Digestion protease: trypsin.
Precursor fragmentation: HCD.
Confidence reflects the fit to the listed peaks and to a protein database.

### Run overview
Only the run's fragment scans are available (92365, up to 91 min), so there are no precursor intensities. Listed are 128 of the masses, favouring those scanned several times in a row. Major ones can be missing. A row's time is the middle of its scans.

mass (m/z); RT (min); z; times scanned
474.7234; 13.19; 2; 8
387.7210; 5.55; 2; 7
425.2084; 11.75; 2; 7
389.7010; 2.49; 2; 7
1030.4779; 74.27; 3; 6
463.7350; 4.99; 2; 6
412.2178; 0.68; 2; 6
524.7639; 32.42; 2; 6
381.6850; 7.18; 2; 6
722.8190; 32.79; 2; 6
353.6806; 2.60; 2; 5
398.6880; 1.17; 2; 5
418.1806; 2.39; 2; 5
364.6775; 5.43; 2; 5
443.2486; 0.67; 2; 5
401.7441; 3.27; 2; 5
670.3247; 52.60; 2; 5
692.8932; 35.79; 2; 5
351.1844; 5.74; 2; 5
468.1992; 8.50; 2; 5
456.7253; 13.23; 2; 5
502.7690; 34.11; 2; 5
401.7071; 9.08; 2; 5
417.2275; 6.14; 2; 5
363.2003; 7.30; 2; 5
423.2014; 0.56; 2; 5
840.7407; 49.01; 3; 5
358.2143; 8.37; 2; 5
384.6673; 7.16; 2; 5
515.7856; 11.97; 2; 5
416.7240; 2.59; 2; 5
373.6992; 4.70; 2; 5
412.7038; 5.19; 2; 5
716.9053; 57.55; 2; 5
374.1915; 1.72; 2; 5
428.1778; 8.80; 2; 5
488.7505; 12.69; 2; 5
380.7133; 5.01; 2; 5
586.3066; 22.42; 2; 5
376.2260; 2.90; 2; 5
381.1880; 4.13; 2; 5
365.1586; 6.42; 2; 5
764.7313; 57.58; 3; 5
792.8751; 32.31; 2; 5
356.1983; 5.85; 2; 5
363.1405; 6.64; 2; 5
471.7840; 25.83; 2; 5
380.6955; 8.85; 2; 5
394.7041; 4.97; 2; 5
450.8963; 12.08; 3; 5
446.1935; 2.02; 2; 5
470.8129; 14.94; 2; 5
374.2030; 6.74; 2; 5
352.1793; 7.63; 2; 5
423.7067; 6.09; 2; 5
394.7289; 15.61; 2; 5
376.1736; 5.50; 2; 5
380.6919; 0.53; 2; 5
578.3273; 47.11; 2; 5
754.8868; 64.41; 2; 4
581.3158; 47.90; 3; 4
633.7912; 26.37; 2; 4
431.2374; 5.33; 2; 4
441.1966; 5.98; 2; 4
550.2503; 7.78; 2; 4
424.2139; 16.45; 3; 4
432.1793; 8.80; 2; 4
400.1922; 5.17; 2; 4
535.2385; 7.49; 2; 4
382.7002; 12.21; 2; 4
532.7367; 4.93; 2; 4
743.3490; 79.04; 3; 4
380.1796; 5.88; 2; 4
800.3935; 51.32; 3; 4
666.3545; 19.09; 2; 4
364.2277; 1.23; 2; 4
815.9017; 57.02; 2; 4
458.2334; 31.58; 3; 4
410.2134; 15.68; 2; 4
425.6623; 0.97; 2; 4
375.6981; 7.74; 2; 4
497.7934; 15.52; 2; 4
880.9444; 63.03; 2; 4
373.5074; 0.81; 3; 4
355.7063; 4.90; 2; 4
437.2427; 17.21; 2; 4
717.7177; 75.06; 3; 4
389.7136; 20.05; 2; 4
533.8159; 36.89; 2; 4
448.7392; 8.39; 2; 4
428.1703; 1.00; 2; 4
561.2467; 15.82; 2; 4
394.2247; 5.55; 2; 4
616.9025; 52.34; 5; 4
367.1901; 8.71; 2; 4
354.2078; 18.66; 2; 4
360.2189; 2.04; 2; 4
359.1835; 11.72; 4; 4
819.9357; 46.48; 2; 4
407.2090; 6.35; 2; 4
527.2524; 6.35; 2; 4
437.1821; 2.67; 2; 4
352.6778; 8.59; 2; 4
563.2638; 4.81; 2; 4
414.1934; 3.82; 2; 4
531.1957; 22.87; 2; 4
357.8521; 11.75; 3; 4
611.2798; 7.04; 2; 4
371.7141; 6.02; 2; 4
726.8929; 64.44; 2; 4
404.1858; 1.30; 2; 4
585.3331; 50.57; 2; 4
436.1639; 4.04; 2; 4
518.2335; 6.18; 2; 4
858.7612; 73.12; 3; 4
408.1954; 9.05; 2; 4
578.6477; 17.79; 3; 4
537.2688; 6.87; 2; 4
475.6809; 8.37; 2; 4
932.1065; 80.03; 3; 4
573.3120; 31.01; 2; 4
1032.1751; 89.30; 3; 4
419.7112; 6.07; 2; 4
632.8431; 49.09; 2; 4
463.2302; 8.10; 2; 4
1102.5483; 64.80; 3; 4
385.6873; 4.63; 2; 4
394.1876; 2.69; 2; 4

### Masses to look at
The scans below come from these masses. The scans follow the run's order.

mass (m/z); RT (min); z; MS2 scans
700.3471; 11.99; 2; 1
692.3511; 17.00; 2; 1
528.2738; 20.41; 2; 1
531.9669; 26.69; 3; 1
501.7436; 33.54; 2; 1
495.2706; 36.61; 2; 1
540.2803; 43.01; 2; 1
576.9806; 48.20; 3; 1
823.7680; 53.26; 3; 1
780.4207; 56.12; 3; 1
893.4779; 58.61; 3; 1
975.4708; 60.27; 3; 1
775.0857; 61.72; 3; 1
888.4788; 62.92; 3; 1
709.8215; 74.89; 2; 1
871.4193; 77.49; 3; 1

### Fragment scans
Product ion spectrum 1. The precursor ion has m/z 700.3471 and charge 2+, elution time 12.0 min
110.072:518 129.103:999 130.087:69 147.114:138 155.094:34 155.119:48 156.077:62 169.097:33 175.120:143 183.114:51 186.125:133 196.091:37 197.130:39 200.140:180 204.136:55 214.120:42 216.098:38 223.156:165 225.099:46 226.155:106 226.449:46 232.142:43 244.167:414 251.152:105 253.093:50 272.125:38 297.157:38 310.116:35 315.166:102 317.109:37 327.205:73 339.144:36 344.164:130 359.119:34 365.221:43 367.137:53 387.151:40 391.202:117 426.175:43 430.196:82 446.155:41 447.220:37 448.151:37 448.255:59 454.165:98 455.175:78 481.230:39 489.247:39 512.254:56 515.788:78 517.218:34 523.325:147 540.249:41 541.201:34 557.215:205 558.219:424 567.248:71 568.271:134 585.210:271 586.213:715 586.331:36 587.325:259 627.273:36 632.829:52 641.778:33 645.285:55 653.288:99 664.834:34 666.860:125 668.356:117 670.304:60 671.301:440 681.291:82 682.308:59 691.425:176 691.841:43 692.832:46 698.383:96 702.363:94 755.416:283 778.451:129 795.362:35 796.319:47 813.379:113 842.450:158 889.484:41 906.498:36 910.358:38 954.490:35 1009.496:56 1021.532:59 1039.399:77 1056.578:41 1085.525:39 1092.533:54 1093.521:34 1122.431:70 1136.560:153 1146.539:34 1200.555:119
Ion assignments:
147.114,y1 +K
244.167,y2 +P
391.202,y3 +M(ox)
587.325,y5 +PV
755.416,y7 +PA
842.450,y8 +S
1085.525,y10 +DQ
1200.555,y11 +D
664.834,y12²⁺ +K
200.140,b2 +AK
315.166,b3 +D
430.196,b4 +D
645.285,b6 +QS
813.379,b8 +PA
1009.496,b10 +PV
129.103,y1-H2O
130.087,y1-NH3
226.155,y2-H2O
327.205,y3-CH4SO
523.325,y5-CH4SO
778.451,y8-CH4SO
1021.532,y10-CH4SO
1136.560,y11-CH4SO
632.829,y12-CH4SO²⁺
183.114,b2-NH3
297.157,b3-H2O
540.249,b5-H2O
627.273,b6-H2O
795.362,b8-H2O
1092.533,b11-CH4SO
668.356,p-CH4SO²⁺
691.841,p-NH3²⁺
344.164,PVM(ox) internal
359.119,DDQ internal
365.221,PAPV internal
446.155,DDQS internal
512.254,PAPVM(ox) internal
Ranking: {"AKDDQSPAPVM(ox)PK": "very strong, 99%"}

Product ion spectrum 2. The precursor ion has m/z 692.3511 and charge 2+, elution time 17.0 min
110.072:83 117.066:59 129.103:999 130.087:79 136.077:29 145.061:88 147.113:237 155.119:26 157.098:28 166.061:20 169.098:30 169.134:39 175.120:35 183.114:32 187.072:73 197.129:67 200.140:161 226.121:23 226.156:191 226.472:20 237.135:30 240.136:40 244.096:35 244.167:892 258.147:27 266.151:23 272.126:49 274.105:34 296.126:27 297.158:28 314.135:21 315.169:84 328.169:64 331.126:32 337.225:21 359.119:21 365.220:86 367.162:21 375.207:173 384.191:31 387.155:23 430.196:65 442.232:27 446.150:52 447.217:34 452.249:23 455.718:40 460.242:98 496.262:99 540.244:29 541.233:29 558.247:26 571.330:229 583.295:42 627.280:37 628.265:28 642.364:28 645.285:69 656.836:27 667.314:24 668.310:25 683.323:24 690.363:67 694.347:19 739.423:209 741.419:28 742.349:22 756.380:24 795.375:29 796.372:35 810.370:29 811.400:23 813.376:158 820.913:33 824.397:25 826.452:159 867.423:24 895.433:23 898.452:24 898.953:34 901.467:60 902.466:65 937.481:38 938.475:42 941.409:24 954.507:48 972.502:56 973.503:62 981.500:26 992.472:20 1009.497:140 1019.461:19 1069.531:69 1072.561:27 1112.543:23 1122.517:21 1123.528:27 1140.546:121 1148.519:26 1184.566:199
Compared with scan 1, this peptide measures about 15.99 Da lighter. The peaks in common include scan 1's b2, b3, b4, b6, b8, b10, y1 and y2. Moved by the same mass: that scan's y3 to 375.207, y5 to 571.330, y7 to 739.423, y8 to 826.452, y10 to 1069.531.
Ion assignments:
147.113,y1 +K
244.167,y2 +P
375.207,y3 +M
571.330,y5 +PV
642.364,y6 +A
739.423,y7 +P
826.452,y8 +S
954.507,y9 +Q
1069.531,y10 +D
1184.566,y11 +D
656.836,y12²⁺ +K
200.140,b2 +AK
315.169,b3 +D
430.196,b4 +D
558.247,b5 +Q
645.285,b6 +S
813.376,b8 +PA
455.718,b9²⁺ +P
1009.497,b10 +V
1140.546,b11 +M
129.103,y1-H2O
130.087,y1-NH3
226.156,y2-H2O
937.481,y9-NH3
183.114,b2-NH3
297.158,b3-H2O
540.244,b5-H2O
541.233,b5-NH3
627.280,b6-H2O
628.265,b6-NH3
795.375,b8-H2O
992.472,b10-NH3
1122.517,b11-H2O
981.500,a10
1112.543,a11
169.098,PA internal
169.134,PV-CO internal
197.129,PV internal
244.096,DQ internal
266.151,PAP internal
328.169,PVM internal
331.126,DQS internal
359.119,DDQ internal
365.220,PAPV internal
384.191,QSPA internal
446.150,DDQS internal
496.262,PAPVM internal
1123.528,b11-H2O+i
Ranking: {"AKDDQSPAPVMPK": "very strong, 99%"}

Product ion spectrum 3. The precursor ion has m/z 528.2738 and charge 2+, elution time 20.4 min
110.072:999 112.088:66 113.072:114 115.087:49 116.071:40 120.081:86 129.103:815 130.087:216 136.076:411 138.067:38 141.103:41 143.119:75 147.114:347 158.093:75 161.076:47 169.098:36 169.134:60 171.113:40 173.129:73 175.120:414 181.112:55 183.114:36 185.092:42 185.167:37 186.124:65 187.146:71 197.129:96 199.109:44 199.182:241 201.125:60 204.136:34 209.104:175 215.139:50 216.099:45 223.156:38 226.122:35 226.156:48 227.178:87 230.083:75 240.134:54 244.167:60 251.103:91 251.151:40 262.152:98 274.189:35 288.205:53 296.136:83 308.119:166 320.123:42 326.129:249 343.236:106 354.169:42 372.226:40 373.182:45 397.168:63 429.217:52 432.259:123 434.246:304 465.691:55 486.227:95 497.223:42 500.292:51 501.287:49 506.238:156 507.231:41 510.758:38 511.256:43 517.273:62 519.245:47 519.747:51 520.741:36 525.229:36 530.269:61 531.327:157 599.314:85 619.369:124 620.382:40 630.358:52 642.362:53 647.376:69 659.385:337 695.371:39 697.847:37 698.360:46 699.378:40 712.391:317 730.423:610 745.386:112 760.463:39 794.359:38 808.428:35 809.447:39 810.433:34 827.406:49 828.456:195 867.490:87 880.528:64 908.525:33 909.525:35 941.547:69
Ion assignments:
175.120,y1 +R
274.189,y2 +V
432.259,y4 +GT
531.327,y5 +V
659.385,y6 +Q
730.423,y7 +A
867.490,y8 +H
434.246,y8²⁺
326.129,b3 +GMH
397.168,b4 +A
525.229,b5 +Q
158.093,y1-NH3
642.362,y6-NH3
308.119,b3-H2O
161.076,a2
110.072,imm(H)
112.088,imm(R-NH3)
Ranking: {"GMHAQVGTVR": "very strong, 99%"}

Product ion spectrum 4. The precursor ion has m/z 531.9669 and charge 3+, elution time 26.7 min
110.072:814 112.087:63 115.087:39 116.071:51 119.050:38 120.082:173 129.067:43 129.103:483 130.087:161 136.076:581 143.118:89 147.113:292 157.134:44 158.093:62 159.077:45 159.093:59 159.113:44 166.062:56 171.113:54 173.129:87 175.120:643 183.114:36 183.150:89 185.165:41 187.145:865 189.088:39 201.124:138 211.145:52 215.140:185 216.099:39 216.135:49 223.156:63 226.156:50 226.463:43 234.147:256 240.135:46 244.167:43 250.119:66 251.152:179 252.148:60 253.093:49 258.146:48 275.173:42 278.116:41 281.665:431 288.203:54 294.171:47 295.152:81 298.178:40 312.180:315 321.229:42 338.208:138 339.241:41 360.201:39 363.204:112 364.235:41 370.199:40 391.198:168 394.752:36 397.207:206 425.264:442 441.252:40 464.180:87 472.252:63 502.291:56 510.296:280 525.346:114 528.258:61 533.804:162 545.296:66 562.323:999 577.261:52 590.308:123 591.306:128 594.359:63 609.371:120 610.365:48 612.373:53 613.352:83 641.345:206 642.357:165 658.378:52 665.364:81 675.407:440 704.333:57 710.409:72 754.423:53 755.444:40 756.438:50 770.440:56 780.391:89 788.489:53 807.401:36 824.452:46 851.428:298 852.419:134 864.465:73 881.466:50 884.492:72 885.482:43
Ion assignments:
147.113,y1 +K
234.147,y2 +S
397.207,y3 +Y
510.296,y4 +L
609.371,y5 +V
710.409,y6 +T
824.452,y7 +N
881.466,y8 +G
226.156,b2 +KP
339.241,b3 +L
525.346,b5 +SV
612.373,b6 +S
770.440,b8 +TG
884.492,b9 +N
129.103,y1-H2O
130.087,y1-NH3
216.135,y2-H2O
321.229,b3-H2O
594.359,b6-H2O
298.178,b6-NH3²⁺
533.804,b11-H2O²⁺
136.076,imm(Y)
Ranking: {"KPLSVSTGNTVLYSK": "very strong, 99%"}

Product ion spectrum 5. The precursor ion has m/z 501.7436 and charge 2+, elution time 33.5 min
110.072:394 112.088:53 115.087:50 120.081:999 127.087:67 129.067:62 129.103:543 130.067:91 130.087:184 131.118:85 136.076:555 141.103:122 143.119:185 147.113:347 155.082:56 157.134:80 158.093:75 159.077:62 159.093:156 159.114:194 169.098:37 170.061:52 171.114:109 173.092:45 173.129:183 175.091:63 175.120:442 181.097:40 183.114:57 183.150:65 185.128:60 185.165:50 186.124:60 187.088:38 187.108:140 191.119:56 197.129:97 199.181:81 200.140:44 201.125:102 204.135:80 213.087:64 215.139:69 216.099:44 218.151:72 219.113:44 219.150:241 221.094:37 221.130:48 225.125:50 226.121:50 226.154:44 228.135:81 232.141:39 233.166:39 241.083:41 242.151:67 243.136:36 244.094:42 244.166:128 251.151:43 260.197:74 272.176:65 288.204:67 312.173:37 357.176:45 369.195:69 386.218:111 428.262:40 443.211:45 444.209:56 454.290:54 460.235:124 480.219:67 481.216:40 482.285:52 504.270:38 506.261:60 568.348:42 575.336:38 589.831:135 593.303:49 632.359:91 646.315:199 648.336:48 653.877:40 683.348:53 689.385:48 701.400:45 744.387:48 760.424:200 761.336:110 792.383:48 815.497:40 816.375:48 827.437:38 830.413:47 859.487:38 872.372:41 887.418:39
Ion assignments:
175.120,y1 +R
232.141,y2 +G
460.235,y4 +PM
646.315,y5 +W
761.336,y6 +D
242.151,b2 +IQ
357.176,b3 +D
158.093,y1-NH3
443.211,y4-NH3
872.372,y7-NH3
225.125,b2-NH3
112.088,imm(R-NH3)
159.093,imm(W)
Ranking: {"IQDWPMGR": "strong, 90%"}

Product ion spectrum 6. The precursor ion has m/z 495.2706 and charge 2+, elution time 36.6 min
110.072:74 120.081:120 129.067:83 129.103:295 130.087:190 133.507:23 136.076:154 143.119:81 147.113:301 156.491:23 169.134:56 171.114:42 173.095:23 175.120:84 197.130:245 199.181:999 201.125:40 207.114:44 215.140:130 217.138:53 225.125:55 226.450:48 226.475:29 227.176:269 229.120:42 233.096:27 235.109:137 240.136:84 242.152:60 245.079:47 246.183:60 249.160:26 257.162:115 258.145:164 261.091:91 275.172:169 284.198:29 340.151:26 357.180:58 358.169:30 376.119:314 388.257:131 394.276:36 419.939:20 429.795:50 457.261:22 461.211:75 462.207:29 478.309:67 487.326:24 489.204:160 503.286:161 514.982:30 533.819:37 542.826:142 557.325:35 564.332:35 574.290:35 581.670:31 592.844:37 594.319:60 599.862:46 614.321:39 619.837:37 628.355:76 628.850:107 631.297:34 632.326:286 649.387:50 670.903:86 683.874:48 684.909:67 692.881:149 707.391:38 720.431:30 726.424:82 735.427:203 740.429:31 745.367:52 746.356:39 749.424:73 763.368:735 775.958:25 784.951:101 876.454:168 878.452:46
Ion assignments:
147.113,y1 +K
275.172,y2 +Q
388.257,y3 +L
503.286,y4 +D
632.326,y5 +E
763.368,y6 +M
876.454,y7 +L
227.176,b2 +LL
129.103,y1-H2O
130.087,y1-NH3
257.162,y2-H2O
258.145,y2-NH3
614.321,y5-H2O
199.181,a2
201.125,DL-CO internal
229.120,DL internal
233.096,ME-CO internal
242.152,LQ internal
245.079,ED internal
261.091,ME internal
357.180,DLQ internal
376.119,MED internal
489.204,LMED internal
Ranking: {"LLMEDLQK": "very strong, 99%"}

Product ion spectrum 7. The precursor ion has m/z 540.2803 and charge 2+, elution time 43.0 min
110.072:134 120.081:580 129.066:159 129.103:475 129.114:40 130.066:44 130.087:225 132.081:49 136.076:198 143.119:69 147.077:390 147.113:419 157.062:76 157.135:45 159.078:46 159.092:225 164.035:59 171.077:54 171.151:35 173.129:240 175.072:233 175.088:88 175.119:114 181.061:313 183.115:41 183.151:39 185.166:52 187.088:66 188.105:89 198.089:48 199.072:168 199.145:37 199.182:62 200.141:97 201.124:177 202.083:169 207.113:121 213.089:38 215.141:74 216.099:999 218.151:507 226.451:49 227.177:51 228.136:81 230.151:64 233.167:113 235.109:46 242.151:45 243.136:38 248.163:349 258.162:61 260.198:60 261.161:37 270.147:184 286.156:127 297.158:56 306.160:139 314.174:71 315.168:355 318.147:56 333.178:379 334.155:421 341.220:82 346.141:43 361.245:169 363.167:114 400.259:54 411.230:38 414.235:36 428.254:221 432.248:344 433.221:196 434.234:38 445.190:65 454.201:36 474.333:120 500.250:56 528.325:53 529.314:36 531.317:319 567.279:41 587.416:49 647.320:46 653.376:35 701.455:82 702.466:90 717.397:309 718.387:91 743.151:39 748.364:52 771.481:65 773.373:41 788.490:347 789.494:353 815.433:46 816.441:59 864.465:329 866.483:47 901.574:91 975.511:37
Ion assignments:
147.113,y1 +K
218.151,y2 +A
333.178,y3 +D
432.248,y4 +V
531.317,y5 +V
717.397,y6 +W
864.465,y7 +F
216.099,b2 +SQ
363.167,b3 +F
129.103,y1-H2O
130.087,y1-NH3
200.141,y2-H2O
201.124,y2-NH3
315.168,y3-H2O
414.235,y4-H2O
198.089,b2-H2O
199.072,b2-NH3
346.141,b3-NH3
188.105,a2
171.151,VV-CO internal
199.145,VV internal
258.162,WV-CO internal
286.156,WV internal
306.160,FW-CO internal
314.174,VVD internal
334.155,FW internal
500.250,WVVD internal
120.081,imm(F)
159.092,imm(W)
Ranking: {"SQFWVVDAK": "very strong, 99%"}

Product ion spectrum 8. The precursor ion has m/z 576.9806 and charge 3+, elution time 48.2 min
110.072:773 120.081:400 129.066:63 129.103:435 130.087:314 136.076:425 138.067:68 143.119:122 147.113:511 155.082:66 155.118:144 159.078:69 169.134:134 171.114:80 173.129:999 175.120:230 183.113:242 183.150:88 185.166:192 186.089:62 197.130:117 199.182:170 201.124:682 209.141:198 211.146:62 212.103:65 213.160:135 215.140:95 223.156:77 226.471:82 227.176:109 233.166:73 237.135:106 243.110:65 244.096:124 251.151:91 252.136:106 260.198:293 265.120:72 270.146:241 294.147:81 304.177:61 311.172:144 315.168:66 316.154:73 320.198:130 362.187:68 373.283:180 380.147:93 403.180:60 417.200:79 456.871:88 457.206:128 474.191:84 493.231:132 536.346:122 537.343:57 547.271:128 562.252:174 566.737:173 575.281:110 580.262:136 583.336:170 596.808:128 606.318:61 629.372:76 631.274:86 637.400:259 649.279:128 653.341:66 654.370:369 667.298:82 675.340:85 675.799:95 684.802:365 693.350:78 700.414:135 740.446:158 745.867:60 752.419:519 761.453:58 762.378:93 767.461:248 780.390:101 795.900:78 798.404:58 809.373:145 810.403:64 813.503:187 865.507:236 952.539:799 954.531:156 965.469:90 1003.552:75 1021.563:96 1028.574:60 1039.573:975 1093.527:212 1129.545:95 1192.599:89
Ion assignments:
147.113,y1 +K
809.373,y6
965.469,y8 +GV
1093.527,y10 +GA
547.271,y10²⁺
1192.599,y11 +V
596.808,y11²⁺
653.341,y12²⁺ +I
212.103,b2 +NP
311.172,b3 +V
537.343,b5 +II
129.103,y1-H2O
130.087,y1-NH3
294.147,b3-NH3
120.081,imm(F)
Ranking: {"NPVIIVGAGVFDREDK": "strong, 90%"}
Further peaks fit a co-eluting peptide: ISSLDTYILK (2+, m/z 576.83): b2 201.124, y2 260.198, y3 373.283, y4 536.346, y6 752.419, y7 865.507, y8 952.539, y9 1039.573

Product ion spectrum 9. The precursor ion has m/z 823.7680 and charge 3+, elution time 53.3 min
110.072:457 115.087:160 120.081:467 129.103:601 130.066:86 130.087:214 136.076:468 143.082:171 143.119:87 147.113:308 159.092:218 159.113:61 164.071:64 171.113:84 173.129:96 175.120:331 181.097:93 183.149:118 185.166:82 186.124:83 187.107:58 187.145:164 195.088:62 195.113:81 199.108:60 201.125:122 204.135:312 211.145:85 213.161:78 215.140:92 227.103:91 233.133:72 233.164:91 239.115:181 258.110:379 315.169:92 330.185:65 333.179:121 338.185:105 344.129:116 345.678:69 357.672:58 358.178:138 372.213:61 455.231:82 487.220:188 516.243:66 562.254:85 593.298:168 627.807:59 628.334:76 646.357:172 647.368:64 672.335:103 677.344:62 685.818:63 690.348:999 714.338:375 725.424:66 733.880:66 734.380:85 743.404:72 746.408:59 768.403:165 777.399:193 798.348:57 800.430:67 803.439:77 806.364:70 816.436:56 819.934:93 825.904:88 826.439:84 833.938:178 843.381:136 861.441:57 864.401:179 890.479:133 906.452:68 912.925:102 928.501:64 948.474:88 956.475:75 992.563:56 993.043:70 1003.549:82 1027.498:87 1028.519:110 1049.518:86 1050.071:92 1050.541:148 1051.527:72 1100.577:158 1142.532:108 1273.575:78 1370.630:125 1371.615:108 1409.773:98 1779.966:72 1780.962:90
Ion assignments:
147.113,y1 +K
204.135,y2 +G
333.179,y3 +E
593.298,y5 +PY
690.348,y6 +P
345.678,y6²⁺
803.439,y7 +L
1003.549,y9 +SL
928.501,y16²⁺
992.563,y17²⁺ +K
1050.071,y18²⁺ +D
143.082,b2 +AA
258.110,b3 +D
1028.519,b9
627.807,b11²⁺ +PE
677.344,b12²⁺ +V
733.880,b13²⁺ +L
777.399,b14²⁺ +S
833.938,b15²⁺ +L
1779.966,b16 +L
890.479,b16²⁺
129.103,y1-H2O
130.087,y1-NH3
186.124,y2-H2O
187.107,y2-NH3
315.169,y3-H2O
672.335,y6-H2O
768.403,b14-H2O²⁺
115.087,a2
358.178,PPY internal
487.220,PPYE internal
136.076,imm(Y)
734.380,b13²⁺+i
1780.962,b16+i
Ranking: {"AADLDKEERPEVLSLLPPYEGK": "very strong, 99%"}

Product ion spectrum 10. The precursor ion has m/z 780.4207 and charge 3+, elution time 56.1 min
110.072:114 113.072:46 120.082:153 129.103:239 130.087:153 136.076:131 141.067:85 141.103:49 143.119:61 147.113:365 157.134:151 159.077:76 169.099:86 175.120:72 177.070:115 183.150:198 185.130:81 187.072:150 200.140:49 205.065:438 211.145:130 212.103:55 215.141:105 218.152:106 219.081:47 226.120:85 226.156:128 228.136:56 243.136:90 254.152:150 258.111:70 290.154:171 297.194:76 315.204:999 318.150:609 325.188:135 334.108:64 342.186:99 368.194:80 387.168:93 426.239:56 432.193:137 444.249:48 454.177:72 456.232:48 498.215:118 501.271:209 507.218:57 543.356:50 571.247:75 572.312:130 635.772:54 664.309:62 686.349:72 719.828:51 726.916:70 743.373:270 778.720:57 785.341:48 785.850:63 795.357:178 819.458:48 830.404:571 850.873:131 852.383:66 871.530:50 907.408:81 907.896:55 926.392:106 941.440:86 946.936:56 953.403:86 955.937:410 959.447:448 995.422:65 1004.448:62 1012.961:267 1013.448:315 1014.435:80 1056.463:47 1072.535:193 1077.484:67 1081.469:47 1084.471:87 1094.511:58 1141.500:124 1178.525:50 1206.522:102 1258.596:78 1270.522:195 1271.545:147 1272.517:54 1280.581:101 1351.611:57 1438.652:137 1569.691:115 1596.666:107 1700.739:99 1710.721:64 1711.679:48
Ion assignments:
147.113,y1 +K
543.356,y5
871.530,y8 +SQL
726.916,y13²⁺
819.458,y15²⁺ +AN
185.130,b2 +AL
129.103,y1-H2O
130.087,y1-NH3
215.141,y4-NH3²⁺
157.134,a2
110.072,imm(H)
120.082,imm(F)
Ranking: {"ALGEM(ox)AIANPVFTHSQLPSLVK": "strong, 90%"}

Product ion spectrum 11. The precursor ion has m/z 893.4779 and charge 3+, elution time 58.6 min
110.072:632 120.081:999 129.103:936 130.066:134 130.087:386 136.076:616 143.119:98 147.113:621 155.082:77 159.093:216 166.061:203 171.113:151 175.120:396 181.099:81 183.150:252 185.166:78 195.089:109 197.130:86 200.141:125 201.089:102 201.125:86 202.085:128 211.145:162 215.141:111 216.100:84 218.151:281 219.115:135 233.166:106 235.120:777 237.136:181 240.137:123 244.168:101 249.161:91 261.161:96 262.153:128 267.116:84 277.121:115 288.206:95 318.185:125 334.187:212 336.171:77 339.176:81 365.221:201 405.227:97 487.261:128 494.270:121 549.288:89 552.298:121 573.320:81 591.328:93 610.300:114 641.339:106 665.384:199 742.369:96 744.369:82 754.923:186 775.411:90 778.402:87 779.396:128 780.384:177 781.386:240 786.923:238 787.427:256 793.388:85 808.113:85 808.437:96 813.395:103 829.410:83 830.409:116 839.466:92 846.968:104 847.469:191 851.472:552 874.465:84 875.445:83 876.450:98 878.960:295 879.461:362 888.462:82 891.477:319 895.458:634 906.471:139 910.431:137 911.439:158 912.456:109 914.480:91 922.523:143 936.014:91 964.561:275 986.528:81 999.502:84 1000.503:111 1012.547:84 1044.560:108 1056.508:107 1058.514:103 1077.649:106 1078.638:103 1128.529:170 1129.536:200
Ion assignments:
147.113,y1 +K
218.151,y2 +A
365.221,y3 +F
494.270,y4 +E
641.339,y5 +F
851.472,y7 +PL
964.561,y8 +I
1077.649,y9 +I
786.923,y14²⁺
878.960,y16²⁺ +PS
1044.560,y19²⁺ +AFL
591.328,b5
405.227,b7²⁺ +AF
922.523,b8 +L
914.480,b17²⁺
129.103,y1-H2O
130.087,y1-NH3
200.141,y2-H2O
201.125,y2-NH3
754.923,y14-CH4SO²⁺
778.402,y14-NH3²⁺
846.968,y16-CH4SO²⁺
240.137,b2-H2O
573.320,b5-H2O
318.185,VAF internal
334.187,PHV internal
487.261,PLFE internal
552.298,PHVAF internal
665.384,PHVAFL internal
110.072,imm(H)
120.081,imm(F)
787.427,y14²⁺+i
847.469,y16-CH4SO²⁺+i
879.461,y16²⁺+i
Ranking: {"EKPHVAFLPSPGM(ox)GHIIPLFEFAK": "strong, 90%"}

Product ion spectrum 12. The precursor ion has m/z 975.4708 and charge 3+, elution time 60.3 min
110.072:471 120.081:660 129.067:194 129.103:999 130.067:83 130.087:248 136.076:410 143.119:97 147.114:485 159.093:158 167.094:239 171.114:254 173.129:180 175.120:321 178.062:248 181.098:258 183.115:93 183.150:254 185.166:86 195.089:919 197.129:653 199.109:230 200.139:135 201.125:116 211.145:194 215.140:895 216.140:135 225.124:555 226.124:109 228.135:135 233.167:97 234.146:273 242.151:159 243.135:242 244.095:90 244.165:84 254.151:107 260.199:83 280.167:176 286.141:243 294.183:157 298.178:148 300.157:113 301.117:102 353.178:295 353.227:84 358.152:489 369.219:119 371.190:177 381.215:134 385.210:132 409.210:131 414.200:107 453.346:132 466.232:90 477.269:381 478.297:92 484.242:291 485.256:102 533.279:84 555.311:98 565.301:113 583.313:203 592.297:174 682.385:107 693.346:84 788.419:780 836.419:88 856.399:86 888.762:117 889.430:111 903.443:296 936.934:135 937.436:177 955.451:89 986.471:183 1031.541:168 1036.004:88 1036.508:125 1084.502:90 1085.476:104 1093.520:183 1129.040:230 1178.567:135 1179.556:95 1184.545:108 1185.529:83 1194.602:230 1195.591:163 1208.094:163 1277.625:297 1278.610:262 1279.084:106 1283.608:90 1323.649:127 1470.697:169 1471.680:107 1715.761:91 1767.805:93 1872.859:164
Ion assignments:
147.114,y1 +K
234.146,y2 +S
477.269,y5 +GSV
592.297,y6 +D
788.419,y8 +PV
903.443,y9 +D
1031.541,y10 +K
1194.602,y11 +Y
1323.649,y12 +E
1872.859,y17
936.934,y17²⁺
986.471,y18²⁺ +V
1036.004,y19²⁺ +V
1093.520,y20²⁺ +D
1129.040,y21²⁺ +A
1178.567,y22²⁺ +V
1277.625,y24²⁺ +PT
243.135,b2 +EI
371.190,b3 +Q
129.103,y1-H2O
130.087,y1-NH3
1767.805,y16-H2O
1084.502,y20-H2O²⁺
225.124,b2-H2O
836.419,b8-H2O
215.140,a2
280.167,PTV-H2O internal
286.141,VAD internal
298.178,PTV internal
385.210,VADV internal
484.242,PTVAD internal
583.313,PTVADV internal
120.081,imm(F)
136.076,imm(Y)
937.436,y17²⁺+i
1036.508,y19²⁺+i
Ranking: {"EIQPTVADVVSADEFEYKDPVDGSVSK": "very strong, 99%"}

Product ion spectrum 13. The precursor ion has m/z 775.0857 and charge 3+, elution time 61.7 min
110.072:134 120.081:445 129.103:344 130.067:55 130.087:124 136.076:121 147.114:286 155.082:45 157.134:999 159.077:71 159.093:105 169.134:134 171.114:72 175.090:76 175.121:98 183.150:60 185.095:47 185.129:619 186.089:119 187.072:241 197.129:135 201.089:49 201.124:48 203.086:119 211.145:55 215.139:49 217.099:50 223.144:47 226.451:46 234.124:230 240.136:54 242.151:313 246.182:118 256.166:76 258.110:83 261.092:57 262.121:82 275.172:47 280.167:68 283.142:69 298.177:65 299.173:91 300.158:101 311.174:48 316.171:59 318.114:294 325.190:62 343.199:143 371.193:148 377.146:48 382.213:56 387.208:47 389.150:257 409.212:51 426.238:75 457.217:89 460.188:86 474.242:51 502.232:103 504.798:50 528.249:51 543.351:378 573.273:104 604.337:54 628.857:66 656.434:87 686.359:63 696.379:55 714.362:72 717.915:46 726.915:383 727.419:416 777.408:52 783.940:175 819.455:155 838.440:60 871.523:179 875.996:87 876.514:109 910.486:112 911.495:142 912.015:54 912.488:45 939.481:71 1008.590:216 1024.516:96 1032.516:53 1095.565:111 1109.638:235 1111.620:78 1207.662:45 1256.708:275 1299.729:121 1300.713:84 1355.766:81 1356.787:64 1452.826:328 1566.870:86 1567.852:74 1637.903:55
Against scan 10, this peptide measures about 16.01 Da lighter. Shared peaks include that scan's b2, y1, y5, y8, y13²⁺ and y15²⁺.
Ion assignments:
147.114,y1 +K
246.182,y2 +V
543.351,y5 +PSL
656.434,y6 +L
871.523,y8 +SQ
1008.590,y9 +H
504.798,y9²⁺
1109.638,y10 +T
1256.708,y11 +F
628.857,y11²⁺
1355.766,y12 +V
1452.826,y13 +P
726.915,y13²⁺
1566.870,y14 +N
783.940,y14²⁺
1637.903,y15 +A
819.455,y15²⁺
875.996,y16²⁺ +I
185.129,b2 +AL
242.151,b3 +G
371.193,b4 +E
502.232,b5 +M
573.273,b6 +A
686.359,b7 +I
939.481,b18²⁺
129.103,y1-H2O
130.087,y1-NH3
215.139,y4-NH3²⁺
717.915,y13-H2O²⁺
157.134,a2
343.199,a4
474.242,a5
159.077,GE-CO internal
169.134,PV-CO internal
171.114,LG internal
175.090,MA-CO internal
183.150,LP-CO internal
186.089,AN internal
187.072,GE internal
197.129,PV internal
201.124,SL internal
203.086,MA internal
211.145,LP internal
256.166,AIA internal
261.092,EM internal
280.167,LPS-H2O internal
283.142,ANP internal
298.177,LPS internal
299.173,IAN internal
300.158,LGE internal
311.174,NPV internal
316.171,MAI internal
318.114,GEM internal
382.213,ANPV internal
387.208,MAIA internal
389.150,GEMA internal
426.238,SQLP internal
110.072,imm(H)
120.081,imm(F)
727.419,y13²⁺+i
Ranking: {"ALGEMAIANPVFTHSQLPSLVK": "very strong, 99%"}

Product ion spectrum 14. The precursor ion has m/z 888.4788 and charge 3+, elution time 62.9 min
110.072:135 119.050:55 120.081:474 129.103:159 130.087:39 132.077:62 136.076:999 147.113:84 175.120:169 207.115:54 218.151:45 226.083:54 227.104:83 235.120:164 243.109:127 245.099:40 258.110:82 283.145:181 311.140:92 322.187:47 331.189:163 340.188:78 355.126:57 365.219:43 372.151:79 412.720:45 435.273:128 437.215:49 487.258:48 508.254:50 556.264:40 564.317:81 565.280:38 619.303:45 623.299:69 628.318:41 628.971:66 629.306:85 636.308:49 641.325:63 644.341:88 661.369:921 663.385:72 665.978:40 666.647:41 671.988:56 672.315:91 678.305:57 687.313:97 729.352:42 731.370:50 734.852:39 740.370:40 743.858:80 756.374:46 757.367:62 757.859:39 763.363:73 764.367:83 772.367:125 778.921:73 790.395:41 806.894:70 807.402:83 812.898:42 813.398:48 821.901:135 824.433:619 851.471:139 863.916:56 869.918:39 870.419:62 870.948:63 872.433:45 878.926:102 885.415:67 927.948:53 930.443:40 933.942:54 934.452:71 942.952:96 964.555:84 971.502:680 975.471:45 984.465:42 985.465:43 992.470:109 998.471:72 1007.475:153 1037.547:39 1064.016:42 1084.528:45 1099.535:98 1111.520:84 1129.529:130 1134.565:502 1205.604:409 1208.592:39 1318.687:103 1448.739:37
Ion assignments:
147.113,y1 +K
218.151,y2 +A
365.219,y3 +F
641.325,y5 +FE
851.471,y7 +PL
964.555,y8 +I
778.921,y14²⁺
870.948,y16²⁺ +PS
1448.739,b14
129.103,y1-H2O
130.087,y1-NH3
110.072,imm(H)
120.081,imm(F)
Ranking: {"EKPHVAFLPSPGMGHIIPLFEFAK at M+1": "weak, 60%"}

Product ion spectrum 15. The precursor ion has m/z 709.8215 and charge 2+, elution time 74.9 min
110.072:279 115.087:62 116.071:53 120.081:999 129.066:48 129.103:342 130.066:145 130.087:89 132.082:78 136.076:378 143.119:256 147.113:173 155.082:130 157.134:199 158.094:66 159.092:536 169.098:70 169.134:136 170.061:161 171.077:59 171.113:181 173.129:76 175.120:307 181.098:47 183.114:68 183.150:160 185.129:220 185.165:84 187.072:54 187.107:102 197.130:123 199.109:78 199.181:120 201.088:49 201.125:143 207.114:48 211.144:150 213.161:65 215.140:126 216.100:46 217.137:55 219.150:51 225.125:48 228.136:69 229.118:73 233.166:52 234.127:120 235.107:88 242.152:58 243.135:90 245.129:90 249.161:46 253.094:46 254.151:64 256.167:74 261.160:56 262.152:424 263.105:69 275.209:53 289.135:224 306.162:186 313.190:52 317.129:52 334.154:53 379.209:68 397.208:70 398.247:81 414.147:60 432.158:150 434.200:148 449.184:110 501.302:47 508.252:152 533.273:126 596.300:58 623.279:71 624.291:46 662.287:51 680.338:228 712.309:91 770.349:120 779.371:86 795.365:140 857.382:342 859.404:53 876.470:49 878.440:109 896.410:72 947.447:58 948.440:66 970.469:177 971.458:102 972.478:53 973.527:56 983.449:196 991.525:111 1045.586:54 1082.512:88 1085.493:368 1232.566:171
Ion assignments:
175.120,y1 +R
379.209,y3 +FG
508.252,y4 +E
623.279,y5 +D
770.349,y6 +F
857.382,y7 +S
970.469,y8 +I
1085.493,y9 +D
1232.566,y10 +F
334.154,b2 +WF
449.184,b3 +D
158.094,y1-NH3
306.162,a2
120.081,imm(F)
159.092,imm(W)
Ranking: {"WFDISFDEFGR": "very strong, 99%"}
Further peaks fit a co-eluting peptide: GILGFTEDDVVSTDFVGDSR (3+, m/z 710.34): b2 171.113, y2 262.152, y4 434.200, y5 533.273, y6 680.338, y7 795.365, y8 896.410, b9 948.440, y9 983.449, y10 1082.512

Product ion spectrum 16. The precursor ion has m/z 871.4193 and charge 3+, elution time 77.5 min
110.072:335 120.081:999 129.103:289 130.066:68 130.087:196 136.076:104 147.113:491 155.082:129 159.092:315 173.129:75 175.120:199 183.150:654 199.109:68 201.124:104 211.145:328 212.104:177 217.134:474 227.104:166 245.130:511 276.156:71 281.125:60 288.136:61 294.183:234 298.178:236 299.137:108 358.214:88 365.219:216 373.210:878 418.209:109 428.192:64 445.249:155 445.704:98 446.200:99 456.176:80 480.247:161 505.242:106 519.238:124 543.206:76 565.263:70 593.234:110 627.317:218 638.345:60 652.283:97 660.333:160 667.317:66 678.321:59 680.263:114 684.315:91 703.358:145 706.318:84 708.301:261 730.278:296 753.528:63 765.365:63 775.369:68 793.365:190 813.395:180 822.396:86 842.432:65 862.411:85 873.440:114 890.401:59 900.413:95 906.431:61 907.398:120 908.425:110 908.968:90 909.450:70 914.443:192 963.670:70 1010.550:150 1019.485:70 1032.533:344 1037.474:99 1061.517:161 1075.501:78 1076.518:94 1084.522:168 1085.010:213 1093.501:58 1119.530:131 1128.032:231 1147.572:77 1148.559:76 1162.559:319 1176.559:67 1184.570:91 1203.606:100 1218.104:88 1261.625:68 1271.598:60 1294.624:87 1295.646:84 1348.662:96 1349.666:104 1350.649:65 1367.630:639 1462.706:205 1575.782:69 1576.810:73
Ion assignments:
147.113,y1 +K
294.183,y2 +F
365.219,y3 +A
480.247,y4 +D
627.317,y5 +F
813.395,y6 +W
914.443,y7 +T
1061.517,y8 +F
1162.559,y9 +T
1261.625,y10 +V
1348.662,y11 +S
1462.706,y12 +N
1575.782,y13 +I
1084.522,y18²⁺
1128.032,y19²⁺ +S
1184.570,y20²⁺ +I
822.396,y21³⁺ +P
245.130,b2 +FP
358.214,b3 +I
445.249,b4 +S
900.413,b8
1037.474,b9 +H
519.238,b9²⁺
129.103,y1-H2O
130.087,y1-NH3
1075.501,y18-H2O²⁺
667.317,b12-H2O²⁺
217.134,a2
173.129,IS-CO internal
183.150,PI-CO internal
201.124,IS internal
211.145,PI internal
288.136,TW internal
298.178,PIS internal
456.176,PDQD internal
593.234,PDQDH internal
706.318,PDQDHI internal
110.072,imm(H)
120.081,imm(F)
159.092,imm(W)
1349.666,y11+i
Ranking: {"FPISPDQDHINSVTFTWFDAFK": "very strong, 99%"}

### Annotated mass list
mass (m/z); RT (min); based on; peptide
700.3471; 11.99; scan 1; AKDDQSPAPVM(ox)PK
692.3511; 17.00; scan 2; AKDDQSPAPVMPK
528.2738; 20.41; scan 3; GMHAQVGTVR
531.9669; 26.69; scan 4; KPLSVSTGNTVLYSK
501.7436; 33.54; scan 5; IQDWPMGR
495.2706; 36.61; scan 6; LLMEDLQK
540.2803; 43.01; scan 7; SQFWVVDAK
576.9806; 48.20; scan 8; NPVIIVGAGVFDREDK
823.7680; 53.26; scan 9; AADLDKEERPEVLSLLPPYEGK
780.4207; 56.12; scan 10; ALGEM(ox)AIANPVFTHSQLPSLVK
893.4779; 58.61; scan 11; EKPHVAFLPSPGM(ox)GHIIPLFEFAK
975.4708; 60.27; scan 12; EIQPTVADVVSADEFEYKDPVDGSVSK
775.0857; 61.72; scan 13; ALGEMAIANPVFTHSQLPSLVK
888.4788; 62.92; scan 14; EKPHVAFLPSPGMGHIIPLFEFAK at M+1 (uncertain)
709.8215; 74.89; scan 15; WFDISFDEFGR
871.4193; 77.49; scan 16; FPISPDQDHINSVTFTWFDAFK